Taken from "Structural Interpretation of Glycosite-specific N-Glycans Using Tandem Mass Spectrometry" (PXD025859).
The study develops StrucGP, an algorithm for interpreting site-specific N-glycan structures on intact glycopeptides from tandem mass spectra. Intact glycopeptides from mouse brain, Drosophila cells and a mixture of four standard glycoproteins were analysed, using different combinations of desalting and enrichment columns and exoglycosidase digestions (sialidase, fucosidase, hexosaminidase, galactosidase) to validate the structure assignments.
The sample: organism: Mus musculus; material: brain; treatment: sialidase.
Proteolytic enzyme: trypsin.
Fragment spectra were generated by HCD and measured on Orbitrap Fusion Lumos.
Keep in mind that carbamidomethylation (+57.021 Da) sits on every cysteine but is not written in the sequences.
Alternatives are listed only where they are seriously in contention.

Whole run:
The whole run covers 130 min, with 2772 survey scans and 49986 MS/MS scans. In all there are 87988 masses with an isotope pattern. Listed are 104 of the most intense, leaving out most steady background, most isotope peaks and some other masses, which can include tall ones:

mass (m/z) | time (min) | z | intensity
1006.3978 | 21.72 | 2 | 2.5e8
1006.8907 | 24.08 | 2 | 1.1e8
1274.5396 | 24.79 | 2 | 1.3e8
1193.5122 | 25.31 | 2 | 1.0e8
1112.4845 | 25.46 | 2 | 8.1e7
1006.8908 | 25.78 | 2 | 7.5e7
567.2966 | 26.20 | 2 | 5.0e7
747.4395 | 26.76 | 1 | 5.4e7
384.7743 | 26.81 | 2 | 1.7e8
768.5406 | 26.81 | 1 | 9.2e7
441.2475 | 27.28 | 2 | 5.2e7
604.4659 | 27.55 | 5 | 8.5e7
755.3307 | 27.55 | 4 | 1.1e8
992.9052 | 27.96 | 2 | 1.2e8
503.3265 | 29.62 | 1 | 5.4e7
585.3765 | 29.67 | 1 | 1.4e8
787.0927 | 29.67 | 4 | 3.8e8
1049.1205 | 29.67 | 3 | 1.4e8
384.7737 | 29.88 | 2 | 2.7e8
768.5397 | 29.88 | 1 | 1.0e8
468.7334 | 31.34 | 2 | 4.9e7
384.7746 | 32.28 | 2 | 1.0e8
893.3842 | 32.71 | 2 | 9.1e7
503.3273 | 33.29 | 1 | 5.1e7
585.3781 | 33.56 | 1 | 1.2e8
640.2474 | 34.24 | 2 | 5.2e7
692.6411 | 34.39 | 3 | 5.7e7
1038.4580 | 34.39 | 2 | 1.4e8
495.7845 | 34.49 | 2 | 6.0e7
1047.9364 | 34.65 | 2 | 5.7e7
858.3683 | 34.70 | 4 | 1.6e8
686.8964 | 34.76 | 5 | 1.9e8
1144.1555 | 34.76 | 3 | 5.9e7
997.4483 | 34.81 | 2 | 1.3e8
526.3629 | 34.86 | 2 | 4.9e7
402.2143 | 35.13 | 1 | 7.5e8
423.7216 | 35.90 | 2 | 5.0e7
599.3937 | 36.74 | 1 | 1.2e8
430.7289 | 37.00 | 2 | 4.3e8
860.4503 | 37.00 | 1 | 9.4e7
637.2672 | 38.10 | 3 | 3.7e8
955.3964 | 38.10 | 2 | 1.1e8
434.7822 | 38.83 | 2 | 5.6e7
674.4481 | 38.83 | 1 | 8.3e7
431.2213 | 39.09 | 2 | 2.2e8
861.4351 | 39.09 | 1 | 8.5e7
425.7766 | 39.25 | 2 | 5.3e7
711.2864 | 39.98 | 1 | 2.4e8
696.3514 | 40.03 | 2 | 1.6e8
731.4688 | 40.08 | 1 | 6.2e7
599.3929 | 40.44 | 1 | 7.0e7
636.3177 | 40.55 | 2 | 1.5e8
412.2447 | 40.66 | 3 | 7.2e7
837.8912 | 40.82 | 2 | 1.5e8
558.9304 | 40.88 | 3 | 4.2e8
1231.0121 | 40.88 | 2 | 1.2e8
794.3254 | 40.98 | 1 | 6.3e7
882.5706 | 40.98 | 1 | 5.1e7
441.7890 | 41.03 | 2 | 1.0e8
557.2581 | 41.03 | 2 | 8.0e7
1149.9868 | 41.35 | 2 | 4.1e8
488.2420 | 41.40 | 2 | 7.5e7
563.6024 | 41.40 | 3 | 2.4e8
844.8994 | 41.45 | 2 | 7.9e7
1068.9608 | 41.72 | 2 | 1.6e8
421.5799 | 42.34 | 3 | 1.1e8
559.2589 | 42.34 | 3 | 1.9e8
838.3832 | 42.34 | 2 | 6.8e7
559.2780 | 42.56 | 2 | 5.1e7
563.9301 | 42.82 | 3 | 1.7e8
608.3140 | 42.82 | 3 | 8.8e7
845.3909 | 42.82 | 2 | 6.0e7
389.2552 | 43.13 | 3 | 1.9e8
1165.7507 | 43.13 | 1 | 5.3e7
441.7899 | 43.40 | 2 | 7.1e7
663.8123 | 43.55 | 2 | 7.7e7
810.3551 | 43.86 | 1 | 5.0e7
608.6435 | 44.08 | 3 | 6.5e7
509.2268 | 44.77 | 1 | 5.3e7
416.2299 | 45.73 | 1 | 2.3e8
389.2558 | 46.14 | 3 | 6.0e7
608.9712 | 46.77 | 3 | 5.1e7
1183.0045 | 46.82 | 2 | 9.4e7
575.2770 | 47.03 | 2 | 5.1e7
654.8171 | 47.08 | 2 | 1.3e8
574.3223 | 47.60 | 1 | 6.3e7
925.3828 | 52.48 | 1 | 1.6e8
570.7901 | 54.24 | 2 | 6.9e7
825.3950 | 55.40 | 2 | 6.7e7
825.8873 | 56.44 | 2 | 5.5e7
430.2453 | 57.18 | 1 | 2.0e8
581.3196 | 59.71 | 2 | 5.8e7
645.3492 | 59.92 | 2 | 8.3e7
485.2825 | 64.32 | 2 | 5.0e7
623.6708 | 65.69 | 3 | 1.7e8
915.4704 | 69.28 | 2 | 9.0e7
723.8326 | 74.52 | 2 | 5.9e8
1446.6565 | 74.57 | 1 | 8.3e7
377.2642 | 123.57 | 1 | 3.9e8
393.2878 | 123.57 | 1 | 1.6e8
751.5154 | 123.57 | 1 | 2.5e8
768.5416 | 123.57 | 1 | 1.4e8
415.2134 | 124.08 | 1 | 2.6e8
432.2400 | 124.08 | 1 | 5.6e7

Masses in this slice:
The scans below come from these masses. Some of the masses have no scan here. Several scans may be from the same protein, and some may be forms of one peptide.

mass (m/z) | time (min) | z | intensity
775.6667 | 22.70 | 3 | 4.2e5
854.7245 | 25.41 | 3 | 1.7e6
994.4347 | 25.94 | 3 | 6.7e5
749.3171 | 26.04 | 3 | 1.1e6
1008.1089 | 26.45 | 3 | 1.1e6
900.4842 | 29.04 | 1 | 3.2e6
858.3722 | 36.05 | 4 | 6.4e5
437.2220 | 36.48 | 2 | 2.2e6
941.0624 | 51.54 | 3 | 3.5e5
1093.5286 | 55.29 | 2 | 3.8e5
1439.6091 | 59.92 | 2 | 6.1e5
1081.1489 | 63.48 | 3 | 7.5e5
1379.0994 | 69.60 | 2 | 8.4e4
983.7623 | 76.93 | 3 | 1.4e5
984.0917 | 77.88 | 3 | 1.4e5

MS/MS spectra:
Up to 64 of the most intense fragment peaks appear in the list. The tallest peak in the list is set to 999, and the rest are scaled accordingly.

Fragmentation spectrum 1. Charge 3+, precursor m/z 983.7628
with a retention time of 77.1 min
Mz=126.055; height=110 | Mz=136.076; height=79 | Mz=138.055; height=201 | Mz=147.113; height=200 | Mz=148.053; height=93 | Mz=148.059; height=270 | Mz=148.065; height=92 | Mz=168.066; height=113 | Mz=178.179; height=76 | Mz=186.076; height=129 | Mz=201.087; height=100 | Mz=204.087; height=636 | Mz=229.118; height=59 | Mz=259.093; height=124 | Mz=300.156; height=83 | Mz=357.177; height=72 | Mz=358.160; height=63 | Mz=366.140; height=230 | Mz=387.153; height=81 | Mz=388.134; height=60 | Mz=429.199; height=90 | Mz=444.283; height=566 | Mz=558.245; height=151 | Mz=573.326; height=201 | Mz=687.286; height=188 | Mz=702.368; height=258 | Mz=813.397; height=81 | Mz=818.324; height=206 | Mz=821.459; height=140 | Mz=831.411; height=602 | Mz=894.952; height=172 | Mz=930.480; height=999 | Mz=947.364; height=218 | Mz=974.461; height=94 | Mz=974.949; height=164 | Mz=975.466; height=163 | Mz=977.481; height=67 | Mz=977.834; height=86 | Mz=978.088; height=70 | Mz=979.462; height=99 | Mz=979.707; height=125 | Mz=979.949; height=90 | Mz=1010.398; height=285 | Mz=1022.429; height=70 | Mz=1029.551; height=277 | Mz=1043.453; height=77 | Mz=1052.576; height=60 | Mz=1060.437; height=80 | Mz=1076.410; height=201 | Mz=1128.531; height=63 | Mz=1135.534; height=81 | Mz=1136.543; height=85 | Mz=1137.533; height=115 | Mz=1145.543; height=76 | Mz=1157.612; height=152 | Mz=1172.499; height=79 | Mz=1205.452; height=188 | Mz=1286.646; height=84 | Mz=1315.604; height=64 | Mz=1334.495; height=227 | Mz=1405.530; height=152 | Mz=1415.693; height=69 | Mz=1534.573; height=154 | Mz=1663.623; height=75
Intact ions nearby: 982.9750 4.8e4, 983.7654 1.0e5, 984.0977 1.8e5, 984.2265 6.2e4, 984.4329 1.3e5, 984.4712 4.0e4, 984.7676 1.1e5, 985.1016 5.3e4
Sequences that fit:
1. AEVEEEMEEEEAEEEQVVEEEPTVK 0.99
Source protein: Nucleolar protein 58 (Nop58, Q6DFW4)
Matched peaks: 147.11 y1; 444.28 y4; 573.33 y5; 702.37 y6; 831.41 y7; 930.48 y8; 1029.55 y9; 1157.61 y10; 1286.65 y11; 1415.69 y12; 201.09 b2; 300.16 b3; 429.20 b4; 558.25 b5; 687.29 b6; 818.32 b7; 947.36 b8; 1076.41 b9; 1205.45 b10; 1334.50 b11; 1405.53 b12; 1534.57 b13; 1663.62 b14; 813.40 y7-H2O; 978.09 parent-NH3+++; 229.12 internal-EV; 259.09 internal-EE; 357.18 internal-EQV; 358.16 internal-EVE; 387.15 internal-EEQ; 388.13 internal-EEE

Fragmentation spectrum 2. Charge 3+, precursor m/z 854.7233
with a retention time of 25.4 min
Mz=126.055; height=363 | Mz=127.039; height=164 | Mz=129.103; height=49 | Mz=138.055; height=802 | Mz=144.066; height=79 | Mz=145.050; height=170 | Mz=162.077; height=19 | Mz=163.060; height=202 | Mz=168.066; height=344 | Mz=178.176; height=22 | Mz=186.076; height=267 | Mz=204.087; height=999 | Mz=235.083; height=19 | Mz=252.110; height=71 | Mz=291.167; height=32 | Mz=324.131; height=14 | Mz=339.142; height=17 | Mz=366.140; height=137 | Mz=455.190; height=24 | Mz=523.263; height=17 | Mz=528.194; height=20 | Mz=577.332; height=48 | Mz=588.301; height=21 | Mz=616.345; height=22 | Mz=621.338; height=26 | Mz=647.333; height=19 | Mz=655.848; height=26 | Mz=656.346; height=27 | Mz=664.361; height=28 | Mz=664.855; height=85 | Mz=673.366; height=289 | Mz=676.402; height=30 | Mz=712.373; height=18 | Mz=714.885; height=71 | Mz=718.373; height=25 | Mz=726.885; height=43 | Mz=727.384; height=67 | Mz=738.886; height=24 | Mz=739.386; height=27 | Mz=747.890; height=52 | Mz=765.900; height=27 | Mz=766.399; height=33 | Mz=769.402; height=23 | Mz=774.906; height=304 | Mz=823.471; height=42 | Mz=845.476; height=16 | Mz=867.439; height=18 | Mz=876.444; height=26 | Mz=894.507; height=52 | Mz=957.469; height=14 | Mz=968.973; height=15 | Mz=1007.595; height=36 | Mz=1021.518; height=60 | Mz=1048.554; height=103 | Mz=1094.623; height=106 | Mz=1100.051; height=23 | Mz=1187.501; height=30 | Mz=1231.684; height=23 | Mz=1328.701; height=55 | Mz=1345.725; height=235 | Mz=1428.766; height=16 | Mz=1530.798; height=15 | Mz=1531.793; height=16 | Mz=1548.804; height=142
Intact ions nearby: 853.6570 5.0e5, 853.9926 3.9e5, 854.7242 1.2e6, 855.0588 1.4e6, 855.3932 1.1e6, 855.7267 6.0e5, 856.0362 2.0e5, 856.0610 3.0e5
Sequences that fit:
1. N(+1216.42)HSLAFVGTKSGK 0.90
Source protein: Plexin-A4 (Plxna4, Q80UG2)
Matched peaks: 291.17 y3; 577.33 y6; 676.40 y7; 823.47 y8; 894.51 y9; 1007.60 y10; 1094.62 y11; 1231.68 y12; 616.35 y12++; 252.11 b2; 339.14 b3; 523.26 b5; 769.40 b7; 129.10 y1-H2O; 235.08 b2-NH3; 138.06 HexNAc fragment; 144.07 HexNAc fragment; 168.07 HexNAc-2H2O; 186.08 HexNAc-H2O; 204.09 HexNAc; 366.14 HexHexNAc; 528.19 Hex2HexNAc; 673.37 Y0++; 774.91 Y1++; 876.44 Y2++; 957.47 Y3++; 1345.73 Y0; 1548.80 Y1

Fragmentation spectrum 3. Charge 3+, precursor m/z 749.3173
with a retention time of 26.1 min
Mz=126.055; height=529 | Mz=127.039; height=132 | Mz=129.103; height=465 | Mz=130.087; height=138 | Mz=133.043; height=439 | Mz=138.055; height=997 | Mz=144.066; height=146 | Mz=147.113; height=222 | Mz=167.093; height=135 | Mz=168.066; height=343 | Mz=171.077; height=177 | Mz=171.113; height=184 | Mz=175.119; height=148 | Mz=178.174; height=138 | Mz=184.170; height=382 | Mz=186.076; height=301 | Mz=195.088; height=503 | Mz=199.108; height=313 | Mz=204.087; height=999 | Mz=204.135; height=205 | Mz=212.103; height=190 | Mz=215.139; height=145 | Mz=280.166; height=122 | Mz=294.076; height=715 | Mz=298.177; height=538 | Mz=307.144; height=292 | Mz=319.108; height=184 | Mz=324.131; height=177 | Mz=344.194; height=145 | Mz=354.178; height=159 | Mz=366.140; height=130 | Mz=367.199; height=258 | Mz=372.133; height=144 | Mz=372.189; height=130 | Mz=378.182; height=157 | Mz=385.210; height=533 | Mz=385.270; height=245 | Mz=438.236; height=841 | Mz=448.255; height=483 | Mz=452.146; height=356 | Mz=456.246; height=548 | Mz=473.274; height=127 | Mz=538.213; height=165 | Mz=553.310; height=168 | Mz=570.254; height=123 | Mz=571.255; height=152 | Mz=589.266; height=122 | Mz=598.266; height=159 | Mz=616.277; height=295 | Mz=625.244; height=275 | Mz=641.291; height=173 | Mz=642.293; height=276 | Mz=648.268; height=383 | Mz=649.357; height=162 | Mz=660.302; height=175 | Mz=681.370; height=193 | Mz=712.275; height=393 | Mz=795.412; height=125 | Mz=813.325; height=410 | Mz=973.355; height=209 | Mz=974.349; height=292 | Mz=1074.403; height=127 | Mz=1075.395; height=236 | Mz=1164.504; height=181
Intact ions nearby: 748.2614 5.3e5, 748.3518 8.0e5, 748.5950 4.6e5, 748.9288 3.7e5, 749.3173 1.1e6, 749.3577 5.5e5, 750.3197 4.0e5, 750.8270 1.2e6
Sequences that fit:
1. GHETSGNTDHSTEN(+0.98)ACLTEGK 0.30
2. GHETSGN(+0.98)TDHSTENACLTEGK 0.20
Source protein: Tectonin beta-propeller repeat-containing protein 1 (Tecpr1, Q80VP0), if the peptide is right
Matched peaks for the first candidate: 147.11 y1; 204.14 y2; 167.09 y3++; 354.18 y6++; 195.09 b2; 324.13 b3; 129.10 y1-H2O; 130.09 y1-NH3; 204.09 b4-H2O++; 133.04 imm C(cam)

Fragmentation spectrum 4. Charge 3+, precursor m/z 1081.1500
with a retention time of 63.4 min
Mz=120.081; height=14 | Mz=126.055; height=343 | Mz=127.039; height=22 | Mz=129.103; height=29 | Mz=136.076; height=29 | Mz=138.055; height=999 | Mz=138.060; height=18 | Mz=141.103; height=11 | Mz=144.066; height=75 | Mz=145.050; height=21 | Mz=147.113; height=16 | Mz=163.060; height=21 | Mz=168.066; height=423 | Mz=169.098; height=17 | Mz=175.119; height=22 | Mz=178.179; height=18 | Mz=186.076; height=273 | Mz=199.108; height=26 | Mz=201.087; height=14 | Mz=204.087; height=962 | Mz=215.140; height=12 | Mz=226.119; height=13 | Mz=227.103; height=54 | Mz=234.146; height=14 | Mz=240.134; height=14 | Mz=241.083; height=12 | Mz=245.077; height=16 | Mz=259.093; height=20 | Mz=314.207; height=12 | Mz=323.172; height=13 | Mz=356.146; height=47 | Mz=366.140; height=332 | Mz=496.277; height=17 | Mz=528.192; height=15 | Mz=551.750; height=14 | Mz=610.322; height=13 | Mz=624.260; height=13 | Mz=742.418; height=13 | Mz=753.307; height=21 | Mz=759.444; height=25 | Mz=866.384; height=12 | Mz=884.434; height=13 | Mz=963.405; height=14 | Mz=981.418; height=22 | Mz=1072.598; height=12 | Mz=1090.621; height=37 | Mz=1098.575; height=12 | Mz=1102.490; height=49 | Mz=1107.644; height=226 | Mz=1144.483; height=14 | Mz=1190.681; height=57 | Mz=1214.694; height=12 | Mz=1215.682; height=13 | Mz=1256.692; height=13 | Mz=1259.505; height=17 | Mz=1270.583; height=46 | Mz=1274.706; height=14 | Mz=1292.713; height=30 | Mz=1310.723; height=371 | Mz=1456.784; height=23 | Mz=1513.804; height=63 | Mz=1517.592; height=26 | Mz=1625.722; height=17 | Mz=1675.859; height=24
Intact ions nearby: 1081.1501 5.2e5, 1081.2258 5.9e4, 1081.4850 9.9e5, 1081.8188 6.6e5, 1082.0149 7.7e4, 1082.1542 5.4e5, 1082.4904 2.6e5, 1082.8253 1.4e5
Sequences that fit:
1. ELDEHELDYDEEVPEEPSAAPVEEDVEK 0.75
2. ELDEHELDYDEEVPEEPAPAAQEEEAEK via the M+1 peak 0.15
Source protein: Zinc finger CCCH-type containing 18 (ZC3H18, A0A8V0XY26, Gallus gallus), if the peptide is right
Matched peaks for the first candidate: 147.11 y1; 624.26 b5; 753.31 b6; 866.38 b7; 981.42 b8; 1144.48 b9; 1259.51 b10; 1517.59 b12; 129.10 y1-H2O; 963.41 b8-H2O; 215.14 a2; 136.08 imm Y

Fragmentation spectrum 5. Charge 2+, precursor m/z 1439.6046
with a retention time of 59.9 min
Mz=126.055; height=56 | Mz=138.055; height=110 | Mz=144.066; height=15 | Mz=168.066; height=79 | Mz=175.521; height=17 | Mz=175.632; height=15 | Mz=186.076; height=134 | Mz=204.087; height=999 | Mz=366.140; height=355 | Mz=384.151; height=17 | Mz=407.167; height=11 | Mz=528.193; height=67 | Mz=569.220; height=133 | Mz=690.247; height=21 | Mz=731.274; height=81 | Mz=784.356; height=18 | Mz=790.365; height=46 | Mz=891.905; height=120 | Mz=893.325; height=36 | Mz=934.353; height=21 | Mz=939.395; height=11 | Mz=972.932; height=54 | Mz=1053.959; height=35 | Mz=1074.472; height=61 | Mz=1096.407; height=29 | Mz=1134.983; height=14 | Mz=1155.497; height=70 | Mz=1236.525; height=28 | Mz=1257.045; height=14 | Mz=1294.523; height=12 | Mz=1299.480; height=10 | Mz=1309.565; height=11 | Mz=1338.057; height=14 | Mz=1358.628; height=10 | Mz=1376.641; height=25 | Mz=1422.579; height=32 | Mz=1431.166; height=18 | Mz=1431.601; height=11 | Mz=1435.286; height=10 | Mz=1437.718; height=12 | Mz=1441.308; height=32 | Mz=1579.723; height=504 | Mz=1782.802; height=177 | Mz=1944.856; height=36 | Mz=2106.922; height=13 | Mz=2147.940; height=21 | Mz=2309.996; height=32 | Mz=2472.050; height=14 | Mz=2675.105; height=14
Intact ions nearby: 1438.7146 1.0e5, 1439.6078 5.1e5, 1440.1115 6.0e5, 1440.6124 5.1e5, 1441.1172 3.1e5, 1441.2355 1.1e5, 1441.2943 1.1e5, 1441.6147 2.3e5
Sequences that fit: no peptide assigned

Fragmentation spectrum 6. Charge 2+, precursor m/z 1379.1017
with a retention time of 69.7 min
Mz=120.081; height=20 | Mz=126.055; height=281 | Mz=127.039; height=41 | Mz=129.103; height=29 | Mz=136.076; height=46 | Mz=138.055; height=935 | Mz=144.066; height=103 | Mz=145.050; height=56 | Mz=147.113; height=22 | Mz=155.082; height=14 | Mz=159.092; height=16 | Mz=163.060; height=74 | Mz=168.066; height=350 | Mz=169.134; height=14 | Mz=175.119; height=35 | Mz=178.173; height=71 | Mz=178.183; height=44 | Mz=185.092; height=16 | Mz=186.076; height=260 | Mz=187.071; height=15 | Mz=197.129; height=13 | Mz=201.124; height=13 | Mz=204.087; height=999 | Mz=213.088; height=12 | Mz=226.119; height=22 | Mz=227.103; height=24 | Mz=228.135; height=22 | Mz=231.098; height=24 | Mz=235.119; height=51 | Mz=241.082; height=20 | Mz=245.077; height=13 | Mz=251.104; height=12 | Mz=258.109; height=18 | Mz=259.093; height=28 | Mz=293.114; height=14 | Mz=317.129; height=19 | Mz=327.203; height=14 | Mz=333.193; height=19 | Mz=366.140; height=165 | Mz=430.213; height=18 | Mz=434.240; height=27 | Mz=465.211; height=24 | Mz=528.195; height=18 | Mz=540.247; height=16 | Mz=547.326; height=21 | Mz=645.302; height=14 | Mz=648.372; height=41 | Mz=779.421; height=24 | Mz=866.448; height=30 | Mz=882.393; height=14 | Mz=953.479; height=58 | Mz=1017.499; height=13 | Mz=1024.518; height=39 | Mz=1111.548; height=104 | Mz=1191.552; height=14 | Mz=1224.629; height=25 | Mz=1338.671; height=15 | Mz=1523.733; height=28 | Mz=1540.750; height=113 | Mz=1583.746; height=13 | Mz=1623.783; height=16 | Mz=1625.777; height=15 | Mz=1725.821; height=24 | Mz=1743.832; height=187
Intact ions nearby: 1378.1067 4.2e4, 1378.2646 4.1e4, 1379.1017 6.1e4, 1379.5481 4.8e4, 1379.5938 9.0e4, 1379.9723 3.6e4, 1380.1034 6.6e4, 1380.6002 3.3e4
Sequences that fit:
1. AMNISASSMTLTWK, glycosylated (about 1216 Da of glycan, composition uncertain) 0.90
Source protein: Receptor-type tyrosine-protein phosphatase eta (Ptprj, Q64455)
Matched peaks: 147.11 y1; 333.19 y2; 434.24 y3; 547.33 y4; 648.37 y5; 779.42 y6; 866.45 y7; 953.48 y8; 1024.52 y9; 1111.55 y10; 1224.63 y11; 1338.67 y12; 317.13 b3; 430.21 b4; 129.10 y1-H2O; 1191.55 b12-NH3; 138.06 HexNAc fragment; 144.07 HexNAc fragment; 168.07 HexNAc-2H2O; 186.08 HexNAc-H2O; 204.09 HexNAc; 366.14 HexHexNAc; 528.20 Hex2HexNAc; 1540.75 Y0; 1743.83 Y1; 201.12 internal-IS; 228.14 internal-NI; 159.09 imm W

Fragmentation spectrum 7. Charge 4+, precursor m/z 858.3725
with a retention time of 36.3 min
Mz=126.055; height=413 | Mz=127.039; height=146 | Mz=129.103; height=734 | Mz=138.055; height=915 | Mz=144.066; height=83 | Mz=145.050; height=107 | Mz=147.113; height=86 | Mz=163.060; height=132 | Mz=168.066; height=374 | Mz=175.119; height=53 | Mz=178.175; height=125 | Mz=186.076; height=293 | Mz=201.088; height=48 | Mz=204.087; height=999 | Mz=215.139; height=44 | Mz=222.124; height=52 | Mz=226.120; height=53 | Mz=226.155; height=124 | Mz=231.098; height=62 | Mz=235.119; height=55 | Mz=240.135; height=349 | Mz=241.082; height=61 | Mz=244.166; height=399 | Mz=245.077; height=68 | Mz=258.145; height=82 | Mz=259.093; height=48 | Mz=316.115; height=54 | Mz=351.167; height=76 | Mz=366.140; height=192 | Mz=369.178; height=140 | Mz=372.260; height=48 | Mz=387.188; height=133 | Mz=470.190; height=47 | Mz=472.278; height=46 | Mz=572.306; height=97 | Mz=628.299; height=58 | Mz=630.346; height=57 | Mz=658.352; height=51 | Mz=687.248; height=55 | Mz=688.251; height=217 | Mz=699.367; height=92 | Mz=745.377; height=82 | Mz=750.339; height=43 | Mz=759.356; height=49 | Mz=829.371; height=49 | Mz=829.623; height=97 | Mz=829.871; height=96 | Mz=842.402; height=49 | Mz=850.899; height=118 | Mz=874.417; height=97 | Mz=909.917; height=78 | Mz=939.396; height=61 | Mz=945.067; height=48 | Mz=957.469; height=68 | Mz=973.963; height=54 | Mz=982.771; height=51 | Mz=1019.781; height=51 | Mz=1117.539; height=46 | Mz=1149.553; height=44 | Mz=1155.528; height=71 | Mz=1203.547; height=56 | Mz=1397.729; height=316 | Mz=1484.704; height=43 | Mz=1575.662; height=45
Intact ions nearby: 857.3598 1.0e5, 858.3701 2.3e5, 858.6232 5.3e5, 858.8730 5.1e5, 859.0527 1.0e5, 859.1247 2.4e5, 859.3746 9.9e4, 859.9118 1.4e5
Sequences that fit: unassigned

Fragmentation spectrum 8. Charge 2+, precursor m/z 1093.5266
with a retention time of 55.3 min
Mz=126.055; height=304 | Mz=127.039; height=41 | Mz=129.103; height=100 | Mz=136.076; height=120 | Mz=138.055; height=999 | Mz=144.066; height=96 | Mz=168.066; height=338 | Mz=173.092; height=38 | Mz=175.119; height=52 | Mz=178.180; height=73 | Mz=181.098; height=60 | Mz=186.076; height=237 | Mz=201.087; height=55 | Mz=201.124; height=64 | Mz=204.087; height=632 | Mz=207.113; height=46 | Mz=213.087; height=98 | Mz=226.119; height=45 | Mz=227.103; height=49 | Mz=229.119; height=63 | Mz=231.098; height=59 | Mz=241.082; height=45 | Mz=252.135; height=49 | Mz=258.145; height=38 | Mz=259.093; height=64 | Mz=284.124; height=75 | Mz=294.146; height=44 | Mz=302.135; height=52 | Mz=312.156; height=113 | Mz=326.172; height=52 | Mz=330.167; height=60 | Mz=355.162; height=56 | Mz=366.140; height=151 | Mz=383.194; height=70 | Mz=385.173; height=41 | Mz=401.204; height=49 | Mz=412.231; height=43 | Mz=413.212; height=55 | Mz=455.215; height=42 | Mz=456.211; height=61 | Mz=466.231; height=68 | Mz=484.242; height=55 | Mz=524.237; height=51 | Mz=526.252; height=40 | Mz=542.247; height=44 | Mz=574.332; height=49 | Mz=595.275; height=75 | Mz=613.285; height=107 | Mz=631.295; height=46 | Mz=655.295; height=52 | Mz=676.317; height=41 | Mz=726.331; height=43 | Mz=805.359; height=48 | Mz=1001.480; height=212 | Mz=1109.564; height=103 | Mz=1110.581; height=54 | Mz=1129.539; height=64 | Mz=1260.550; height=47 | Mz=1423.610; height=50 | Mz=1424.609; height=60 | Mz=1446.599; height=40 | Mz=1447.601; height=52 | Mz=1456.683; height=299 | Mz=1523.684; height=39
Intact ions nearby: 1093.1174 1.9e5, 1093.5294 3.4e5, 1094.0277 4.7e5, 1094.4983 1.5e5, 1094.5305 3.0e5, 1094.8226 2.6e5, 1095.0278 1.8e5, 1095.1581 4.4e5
Sequences that fit:
1. ETVETAVPTEGAPVEEAEAEK 0.90
Source protein: Amphiphysin (Amph, Q7TQF7)
Matched peaks: 676.32 y6; 805.36 y7; 1001.48 y9; 1129.54 y11; 1456.68 y14; 231.10 b2; 330.17 b3; 631.30 b6; 129.10 y1-H2O; 258.15 y2-H2O; 213.09 b2-H2O; 312.16 b3-H2O; 542.25 b5-H2O; 613.29 b6-H2O

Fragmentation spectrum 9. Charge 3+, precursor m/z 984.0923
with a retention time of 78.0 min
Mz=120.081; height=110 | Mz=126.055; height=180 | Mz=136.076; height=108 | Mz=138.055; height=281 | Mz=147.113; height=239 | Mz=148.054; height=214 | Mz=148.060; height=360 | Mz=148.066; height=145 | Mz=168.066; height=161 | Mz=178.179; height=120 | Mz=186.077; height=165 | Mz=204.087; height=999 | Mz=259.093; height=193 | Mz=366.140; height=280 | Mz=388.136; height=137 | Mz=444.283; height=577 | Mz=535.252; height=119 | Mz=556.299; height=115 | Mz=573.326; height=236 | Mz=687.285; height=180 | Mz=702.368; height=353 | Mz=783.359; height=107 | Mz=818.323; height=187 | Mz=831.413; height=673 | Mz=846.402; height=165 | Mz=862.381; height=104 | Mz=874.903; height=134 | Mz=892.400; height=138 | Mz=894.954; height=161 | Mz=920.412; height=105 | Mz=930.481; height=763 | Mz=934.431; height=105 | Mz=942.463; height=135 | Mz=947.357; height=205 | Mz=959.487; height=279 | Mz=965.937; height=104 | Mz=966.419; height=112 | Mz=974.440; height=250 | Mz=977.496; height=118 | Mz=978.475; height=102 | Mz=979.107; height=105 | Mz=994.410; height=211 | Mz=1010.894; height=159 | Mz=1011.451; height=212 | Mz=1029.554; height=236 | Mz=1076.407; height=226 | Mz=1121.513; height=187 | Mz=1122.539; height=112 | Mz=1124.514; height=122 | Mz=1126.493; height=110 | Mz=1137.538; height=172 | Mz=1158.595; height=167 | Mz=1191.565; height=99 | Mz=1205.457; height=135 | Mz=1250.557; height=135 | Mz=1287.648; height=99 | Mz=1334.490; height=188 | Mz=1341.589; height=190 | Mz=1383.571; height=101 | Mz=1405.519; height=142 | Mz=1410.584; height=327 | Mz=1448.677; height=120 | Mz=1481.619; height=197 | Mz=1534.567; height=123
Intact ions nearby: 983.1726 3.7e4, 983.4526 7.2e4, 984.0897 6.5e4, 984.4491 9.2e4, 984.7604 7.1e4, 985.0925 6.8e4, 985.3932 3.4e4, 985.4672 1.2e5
Against scan 1, the neutral mass is about 0.99 Da heavier. Recurring here: scan 1's b13, y1, y4, y5, y6, y7, y8 and y9. Moved by the same mass: scan 1's y10 to 1158.60, y11 to 1287.65.
Sequences that fit:
1. AEVEEEMEEEEAEEEQ(+0.98)VVEEEPTVK 0.98
Source protein: Nucleolar protein 58 (Nop58, Q6DFW4)
Matched peaks: 147.11 y1; 444.28 y4; 573.33 y5; 702.37 y6; 831.41 y7; 930.48 y8; 1029.55 y9; 1158.60 y10; 1287.65 y11; 687.29 b6; 818.32 b7; 947.36 b8; 1076.41 b9; 1205.46 b10; 1334.49 b11; 1405.52 b12; 1534.57 b13; 556.30 y5-NH3; 388.14 internal-EEE

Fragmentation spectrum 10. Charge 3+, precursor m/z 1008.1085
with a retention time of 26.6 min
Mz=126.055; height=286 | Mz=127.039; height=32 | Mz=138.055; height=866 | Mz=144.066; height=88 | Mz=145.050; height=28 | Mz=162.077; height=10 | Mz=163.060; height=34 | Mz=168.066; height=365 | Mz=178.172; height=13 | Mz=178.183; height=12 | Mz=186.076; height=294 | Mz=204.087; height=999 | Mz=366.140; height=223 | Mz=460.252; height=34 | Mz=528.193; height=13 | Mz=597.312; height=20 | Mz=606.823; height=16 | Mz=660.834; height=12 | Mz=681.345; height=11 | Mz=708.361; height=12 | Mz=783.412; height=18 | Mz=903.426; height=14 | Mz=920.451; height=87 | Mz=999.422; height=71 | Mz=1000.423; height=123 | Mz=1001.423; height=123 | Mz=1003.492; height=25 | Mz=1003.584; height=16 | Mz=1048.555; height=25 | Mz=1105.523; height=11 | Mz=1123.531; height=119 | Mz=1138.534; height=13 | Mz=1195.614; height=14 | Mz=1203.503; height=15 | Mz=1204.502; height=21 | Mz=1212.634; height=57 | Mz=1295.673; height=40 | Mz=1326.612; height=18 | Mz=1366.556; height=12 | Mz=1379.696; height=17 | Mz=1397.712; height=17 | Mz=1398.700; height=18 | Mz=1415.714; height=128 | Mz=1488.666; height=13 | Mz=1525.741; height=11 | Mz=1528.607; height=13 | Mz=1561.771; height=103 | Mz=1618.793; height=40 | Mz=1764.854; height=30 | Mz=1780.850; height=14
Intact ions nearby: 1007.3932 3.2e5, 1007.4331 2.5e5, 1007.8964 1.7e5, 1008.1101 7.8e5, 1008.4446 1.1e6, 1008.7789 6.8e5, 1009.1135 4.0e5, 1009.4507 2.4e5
Sequences that fit:
1. N(+1809.67)TTISVHPSTR 0.90
Source protein: Vascular cell adhesion protein 1 (Vcam1, P29533)
Matched peaks: 460.25 y4; 597.31 y5; 783.41 y7; 920.45 b9-NH3; 138.06 HexNAc fragment; 144.07 HexNAc fragment; 168.07 HexNAc-2H2O; 186.08 HexNAc-H2O; 204.09 HexNAc; 366.14 HexHexNAc; 528.19 Hex2HexNAc; 606.82 Y0++; 708.36 Y1++; 1212.63 Y0; 1415.71 Y1; 1561.77 Y1+Fuc; 1618.79 Y2; 1764.85 Y2+Fuc; 1780.85 Y3

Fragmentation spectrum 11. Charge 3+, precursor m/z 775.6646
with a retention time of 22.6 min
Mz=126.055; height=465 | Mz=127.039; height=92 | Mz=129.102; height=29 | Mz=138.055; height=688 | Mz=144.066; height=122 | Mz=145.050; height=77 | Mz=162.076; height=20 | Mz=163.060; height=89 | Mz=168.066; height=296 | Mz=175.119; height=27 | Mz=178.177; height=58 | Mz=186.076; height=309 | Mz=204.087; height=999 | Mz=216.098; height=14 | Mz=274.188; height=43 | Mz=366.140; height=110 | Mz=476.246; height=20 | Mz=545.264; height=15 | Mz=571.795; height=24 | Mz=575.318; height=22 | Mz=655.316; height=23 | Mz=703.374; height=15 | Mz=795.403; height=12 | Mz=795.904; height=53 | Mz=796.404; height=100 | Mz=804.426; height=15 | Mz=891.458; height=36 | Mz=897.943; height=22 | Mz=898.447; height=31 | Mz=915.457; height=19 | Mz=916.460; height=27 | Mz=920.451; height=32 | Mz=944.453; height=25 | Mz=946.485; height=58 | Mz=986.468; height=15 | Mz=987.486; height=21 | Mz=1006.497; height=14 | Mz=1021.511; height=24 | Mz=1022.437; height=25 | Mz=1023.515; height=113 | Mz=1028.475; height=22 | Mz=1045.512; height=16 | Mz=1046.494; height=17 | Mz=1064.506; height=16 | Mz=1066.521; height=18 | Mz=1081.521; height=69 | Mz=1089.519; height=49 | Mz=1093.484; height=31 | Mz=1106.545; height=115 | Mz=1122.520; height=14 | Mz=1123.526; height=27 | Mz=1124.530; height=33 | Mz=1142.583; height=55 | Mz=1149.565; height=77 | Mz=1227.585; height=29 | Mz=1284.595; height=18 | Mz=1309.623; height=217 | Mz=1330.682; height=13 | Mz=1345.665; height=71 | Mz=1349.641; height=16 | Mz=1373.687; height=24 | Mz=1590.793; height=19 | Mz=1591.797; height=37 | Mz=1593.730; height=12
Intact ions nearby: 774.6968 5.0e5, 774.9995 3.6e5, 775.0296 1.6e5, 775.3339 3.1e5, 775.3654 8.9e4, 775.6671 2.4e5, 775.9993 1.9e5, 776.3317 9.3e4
Sequences that fit:
1. TN(+1216.42)STQVSDVR via the M+2 peak 0.90
Source protein: Receptor-type tyrosine-protein phosphatase eta (Ptprj, Q64455)
Matched peaks: 175.12 y1; 274.19 y2; 476.25 y4; 575.32 y5; 703.37 y6; 804.43 y7; 891.46 y8; 216.10 b2; 987.49 y9-H2O; 138.06 HexNAc fragment; 144.07 HexNAc fragment; 168.07 HexNAc-2H2O; 186.08 HexNAc-H2O; 204.09 HexNAc; 366.14 HexHexNAc; 655.32 Y1++; 1106.55 Y0; 1309.62 Y1

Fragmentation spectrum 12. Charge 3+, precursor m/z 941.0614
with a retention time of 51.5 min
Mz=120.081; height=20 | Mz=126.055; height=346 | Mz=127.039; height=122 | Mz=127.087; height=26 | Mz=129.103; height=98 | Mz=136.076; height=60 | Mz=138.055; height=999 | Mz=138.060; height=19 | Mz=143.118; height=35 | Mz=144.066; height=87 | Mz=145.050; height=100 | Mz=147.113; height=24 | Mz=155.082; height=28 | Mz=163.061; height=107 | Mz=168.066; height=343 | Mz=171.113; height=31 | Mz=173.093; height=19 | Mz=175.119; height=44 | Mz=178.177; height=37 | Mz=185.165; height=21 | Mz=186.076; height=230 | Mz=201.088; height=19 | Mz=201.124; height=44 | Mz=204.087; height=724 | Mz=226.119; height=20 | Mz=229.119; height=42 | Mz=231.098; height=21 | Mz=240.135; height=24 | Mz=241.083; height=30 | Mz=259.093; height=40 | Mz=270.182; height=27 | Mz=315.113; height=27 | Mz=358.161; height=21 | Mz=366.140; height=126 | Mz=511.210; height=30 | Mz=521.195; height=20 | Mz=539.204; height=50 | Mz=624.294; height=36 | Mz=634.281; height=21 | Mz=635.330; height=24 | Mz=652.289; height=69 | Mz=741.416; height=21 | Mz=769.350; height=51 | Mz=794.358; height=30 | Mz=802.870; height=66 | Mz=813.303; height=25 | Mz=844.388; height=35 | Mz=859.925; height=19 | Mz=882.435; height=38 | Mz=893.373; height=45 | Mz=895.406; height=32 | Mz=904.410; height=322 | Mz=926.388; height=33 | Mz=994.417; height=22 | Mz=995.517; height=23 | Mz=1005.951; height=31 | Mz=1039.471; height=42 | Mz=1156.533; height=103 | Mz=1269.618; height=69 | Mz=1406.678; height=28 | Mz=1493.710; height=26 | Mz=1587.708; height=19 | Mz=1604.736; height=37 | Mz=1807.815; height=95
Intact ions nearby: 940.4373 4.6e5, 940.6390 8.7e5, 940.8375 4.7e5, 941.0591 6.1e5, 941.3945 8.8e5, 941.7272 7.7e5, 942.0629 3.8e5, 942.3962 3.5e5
Sequences that fit:
1. GPCSHLCLIDYN(+1216.42)R 0.90
Source protein: Prolow-density lipoprotein receptor-related protein 1 (LRP1, E1BGJ0, Bos taurus)
Matched peaks: 175.12 y1; 155.08 b2; 315.11 b3; 539.20 b5; 652.29 b6; 521.20 b5-H2O; 634.28 b6-H2O; 127.09 a2; 511.21 a5; 624.29 a6; 138.06 HexNAc fragment; 144.07 HexNAc fragment; 168.07 HexNAc-2H2O; 186.08 HexNAc-H2O; 204.09 HexNAc; 366.14 HexHexNAc; 802.87 Y0++; 904.41 Y1++; 1005.95 Y2++; 1604.74 Y0; 1807.82 Y1; 201.12 internal-ID-CO; 229.12 internal-ID; 136.08 imm Y

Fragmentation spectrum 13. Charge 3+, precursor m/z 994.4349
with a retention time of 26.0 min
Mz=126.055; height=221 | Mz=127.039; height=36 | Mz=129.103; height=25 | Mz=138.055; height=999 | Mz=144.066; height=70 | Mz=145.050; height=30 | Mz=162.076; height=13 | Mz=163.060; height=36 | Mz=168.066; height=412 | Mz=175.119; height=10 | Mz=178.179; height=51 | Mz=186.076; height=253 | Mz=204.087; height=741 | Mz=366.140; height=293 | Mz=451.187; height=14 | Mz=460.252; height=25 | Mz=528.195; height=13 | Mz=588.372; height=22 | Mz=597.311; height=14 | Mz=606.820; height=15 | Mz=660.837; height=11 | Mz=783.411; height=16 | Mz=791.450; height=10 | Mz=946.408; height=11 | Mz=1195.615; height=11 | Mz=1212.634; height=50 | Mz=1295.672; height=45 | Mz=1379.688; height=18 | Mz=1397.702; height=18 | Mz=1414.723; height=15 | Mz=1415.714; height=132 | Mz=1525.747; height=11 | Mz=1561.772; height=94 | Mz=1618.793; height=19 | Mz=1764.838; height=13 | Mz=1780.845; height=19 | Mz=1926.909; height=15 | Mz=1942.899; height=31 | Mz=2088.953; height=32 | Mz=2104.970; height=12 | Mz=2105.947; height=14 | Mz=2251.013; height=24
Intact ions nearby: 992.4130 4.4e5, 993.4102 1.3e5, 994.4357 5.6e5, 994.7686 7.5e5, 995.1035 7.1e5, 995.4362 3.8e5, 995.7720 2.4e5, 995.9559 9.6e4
Sequences that fit:
1. N(+1768.64)TTISVHPSTR 0.90
Source protein: Vascular cell adhesion protein 1 (Vcam1, P29533)
Matched peaks: 175.12 y1; 460.25 y4; 597.31 y5; 783.41 y7; 138.06 HexNAc fragment; 144.07 HexNAc fragment; 168.07 HexNAc-2H2O; 186.08 HexNAc-H2O; 204.09 HexNAc; 366.14 HexHexNAc; 528.20 Hex2HexNAc; 606.82 Y0++; 1212.63 Y0; 1415.71 Y1; 1561.77 Y1+Fuc; 1618.79 Y2; 1764.84 Y2+Fuc; 1780.85 Y3; 1942.90 Y4; 2104.97 Y5

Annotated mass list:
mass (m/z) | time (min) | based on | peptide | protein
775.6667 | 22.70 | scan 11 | TN(+1216.42)STQVSDVR via the M+2 peak | Ptprj
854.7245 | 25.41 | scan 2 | N(+1216.42)HSLAFVGTKSGK | Plxna4
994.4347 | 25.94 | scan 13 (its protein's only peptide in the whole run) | N(+1768.64)TTISVHPSTR | Vcam1 (rests on one peptide)
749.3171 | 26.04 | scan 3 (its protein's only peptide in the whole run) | GHETSGNTDHSTEN(+0.98)ACLTEGK (only a guess) | Tecpr1, if the peptide is right (rests on one peptide)
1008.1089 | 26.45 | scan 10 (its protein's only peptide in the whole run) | N(+1809.67)TTISVHPSTR | Vcam1 (rests on one peptide)
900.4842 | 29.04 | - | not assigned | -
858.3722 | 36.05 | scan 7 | not assigned | -
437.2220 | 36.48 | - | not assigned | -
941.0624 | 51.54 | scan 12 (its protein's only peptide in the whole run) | GPCSHLCLIDYN(+1216.42)R | LRP1 (rests on one peptide)
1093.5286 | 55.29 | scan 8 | ETVETAVPTEGAPVEEAEAEK | Amph
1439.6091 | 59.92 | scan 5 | not assigned | -
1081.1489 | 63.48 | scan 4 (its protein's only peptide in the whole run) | ELDEHELDYDEEVPEEPSAAPVEEDVEK (uncertain) | ZC3H18, if the peptide is right (rests on one peptide)
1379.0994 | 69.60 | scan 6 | AMNISASSMTLTWK plus an N-glycan near 1216 Da; its composition is open | Ptprj
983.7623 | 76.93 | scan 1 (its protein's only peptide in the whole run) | AEVEEEMEEEEAEEEQVVEEEPTVK | Nop58 (rests on one peptide)
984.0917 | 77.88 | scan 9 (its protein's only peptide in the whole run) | AEVEEEMEEEEAEEEQ(+0.98)VVEEEPTVK | Nop58 (rests on one peptide)

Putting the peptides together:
- Scans 6 and 11: 2 peptides of Receptor-type tyrosine-protein phosphatase eta (Ptprj, Q64455). These scans cover residues 266-289 of its 1238 residues.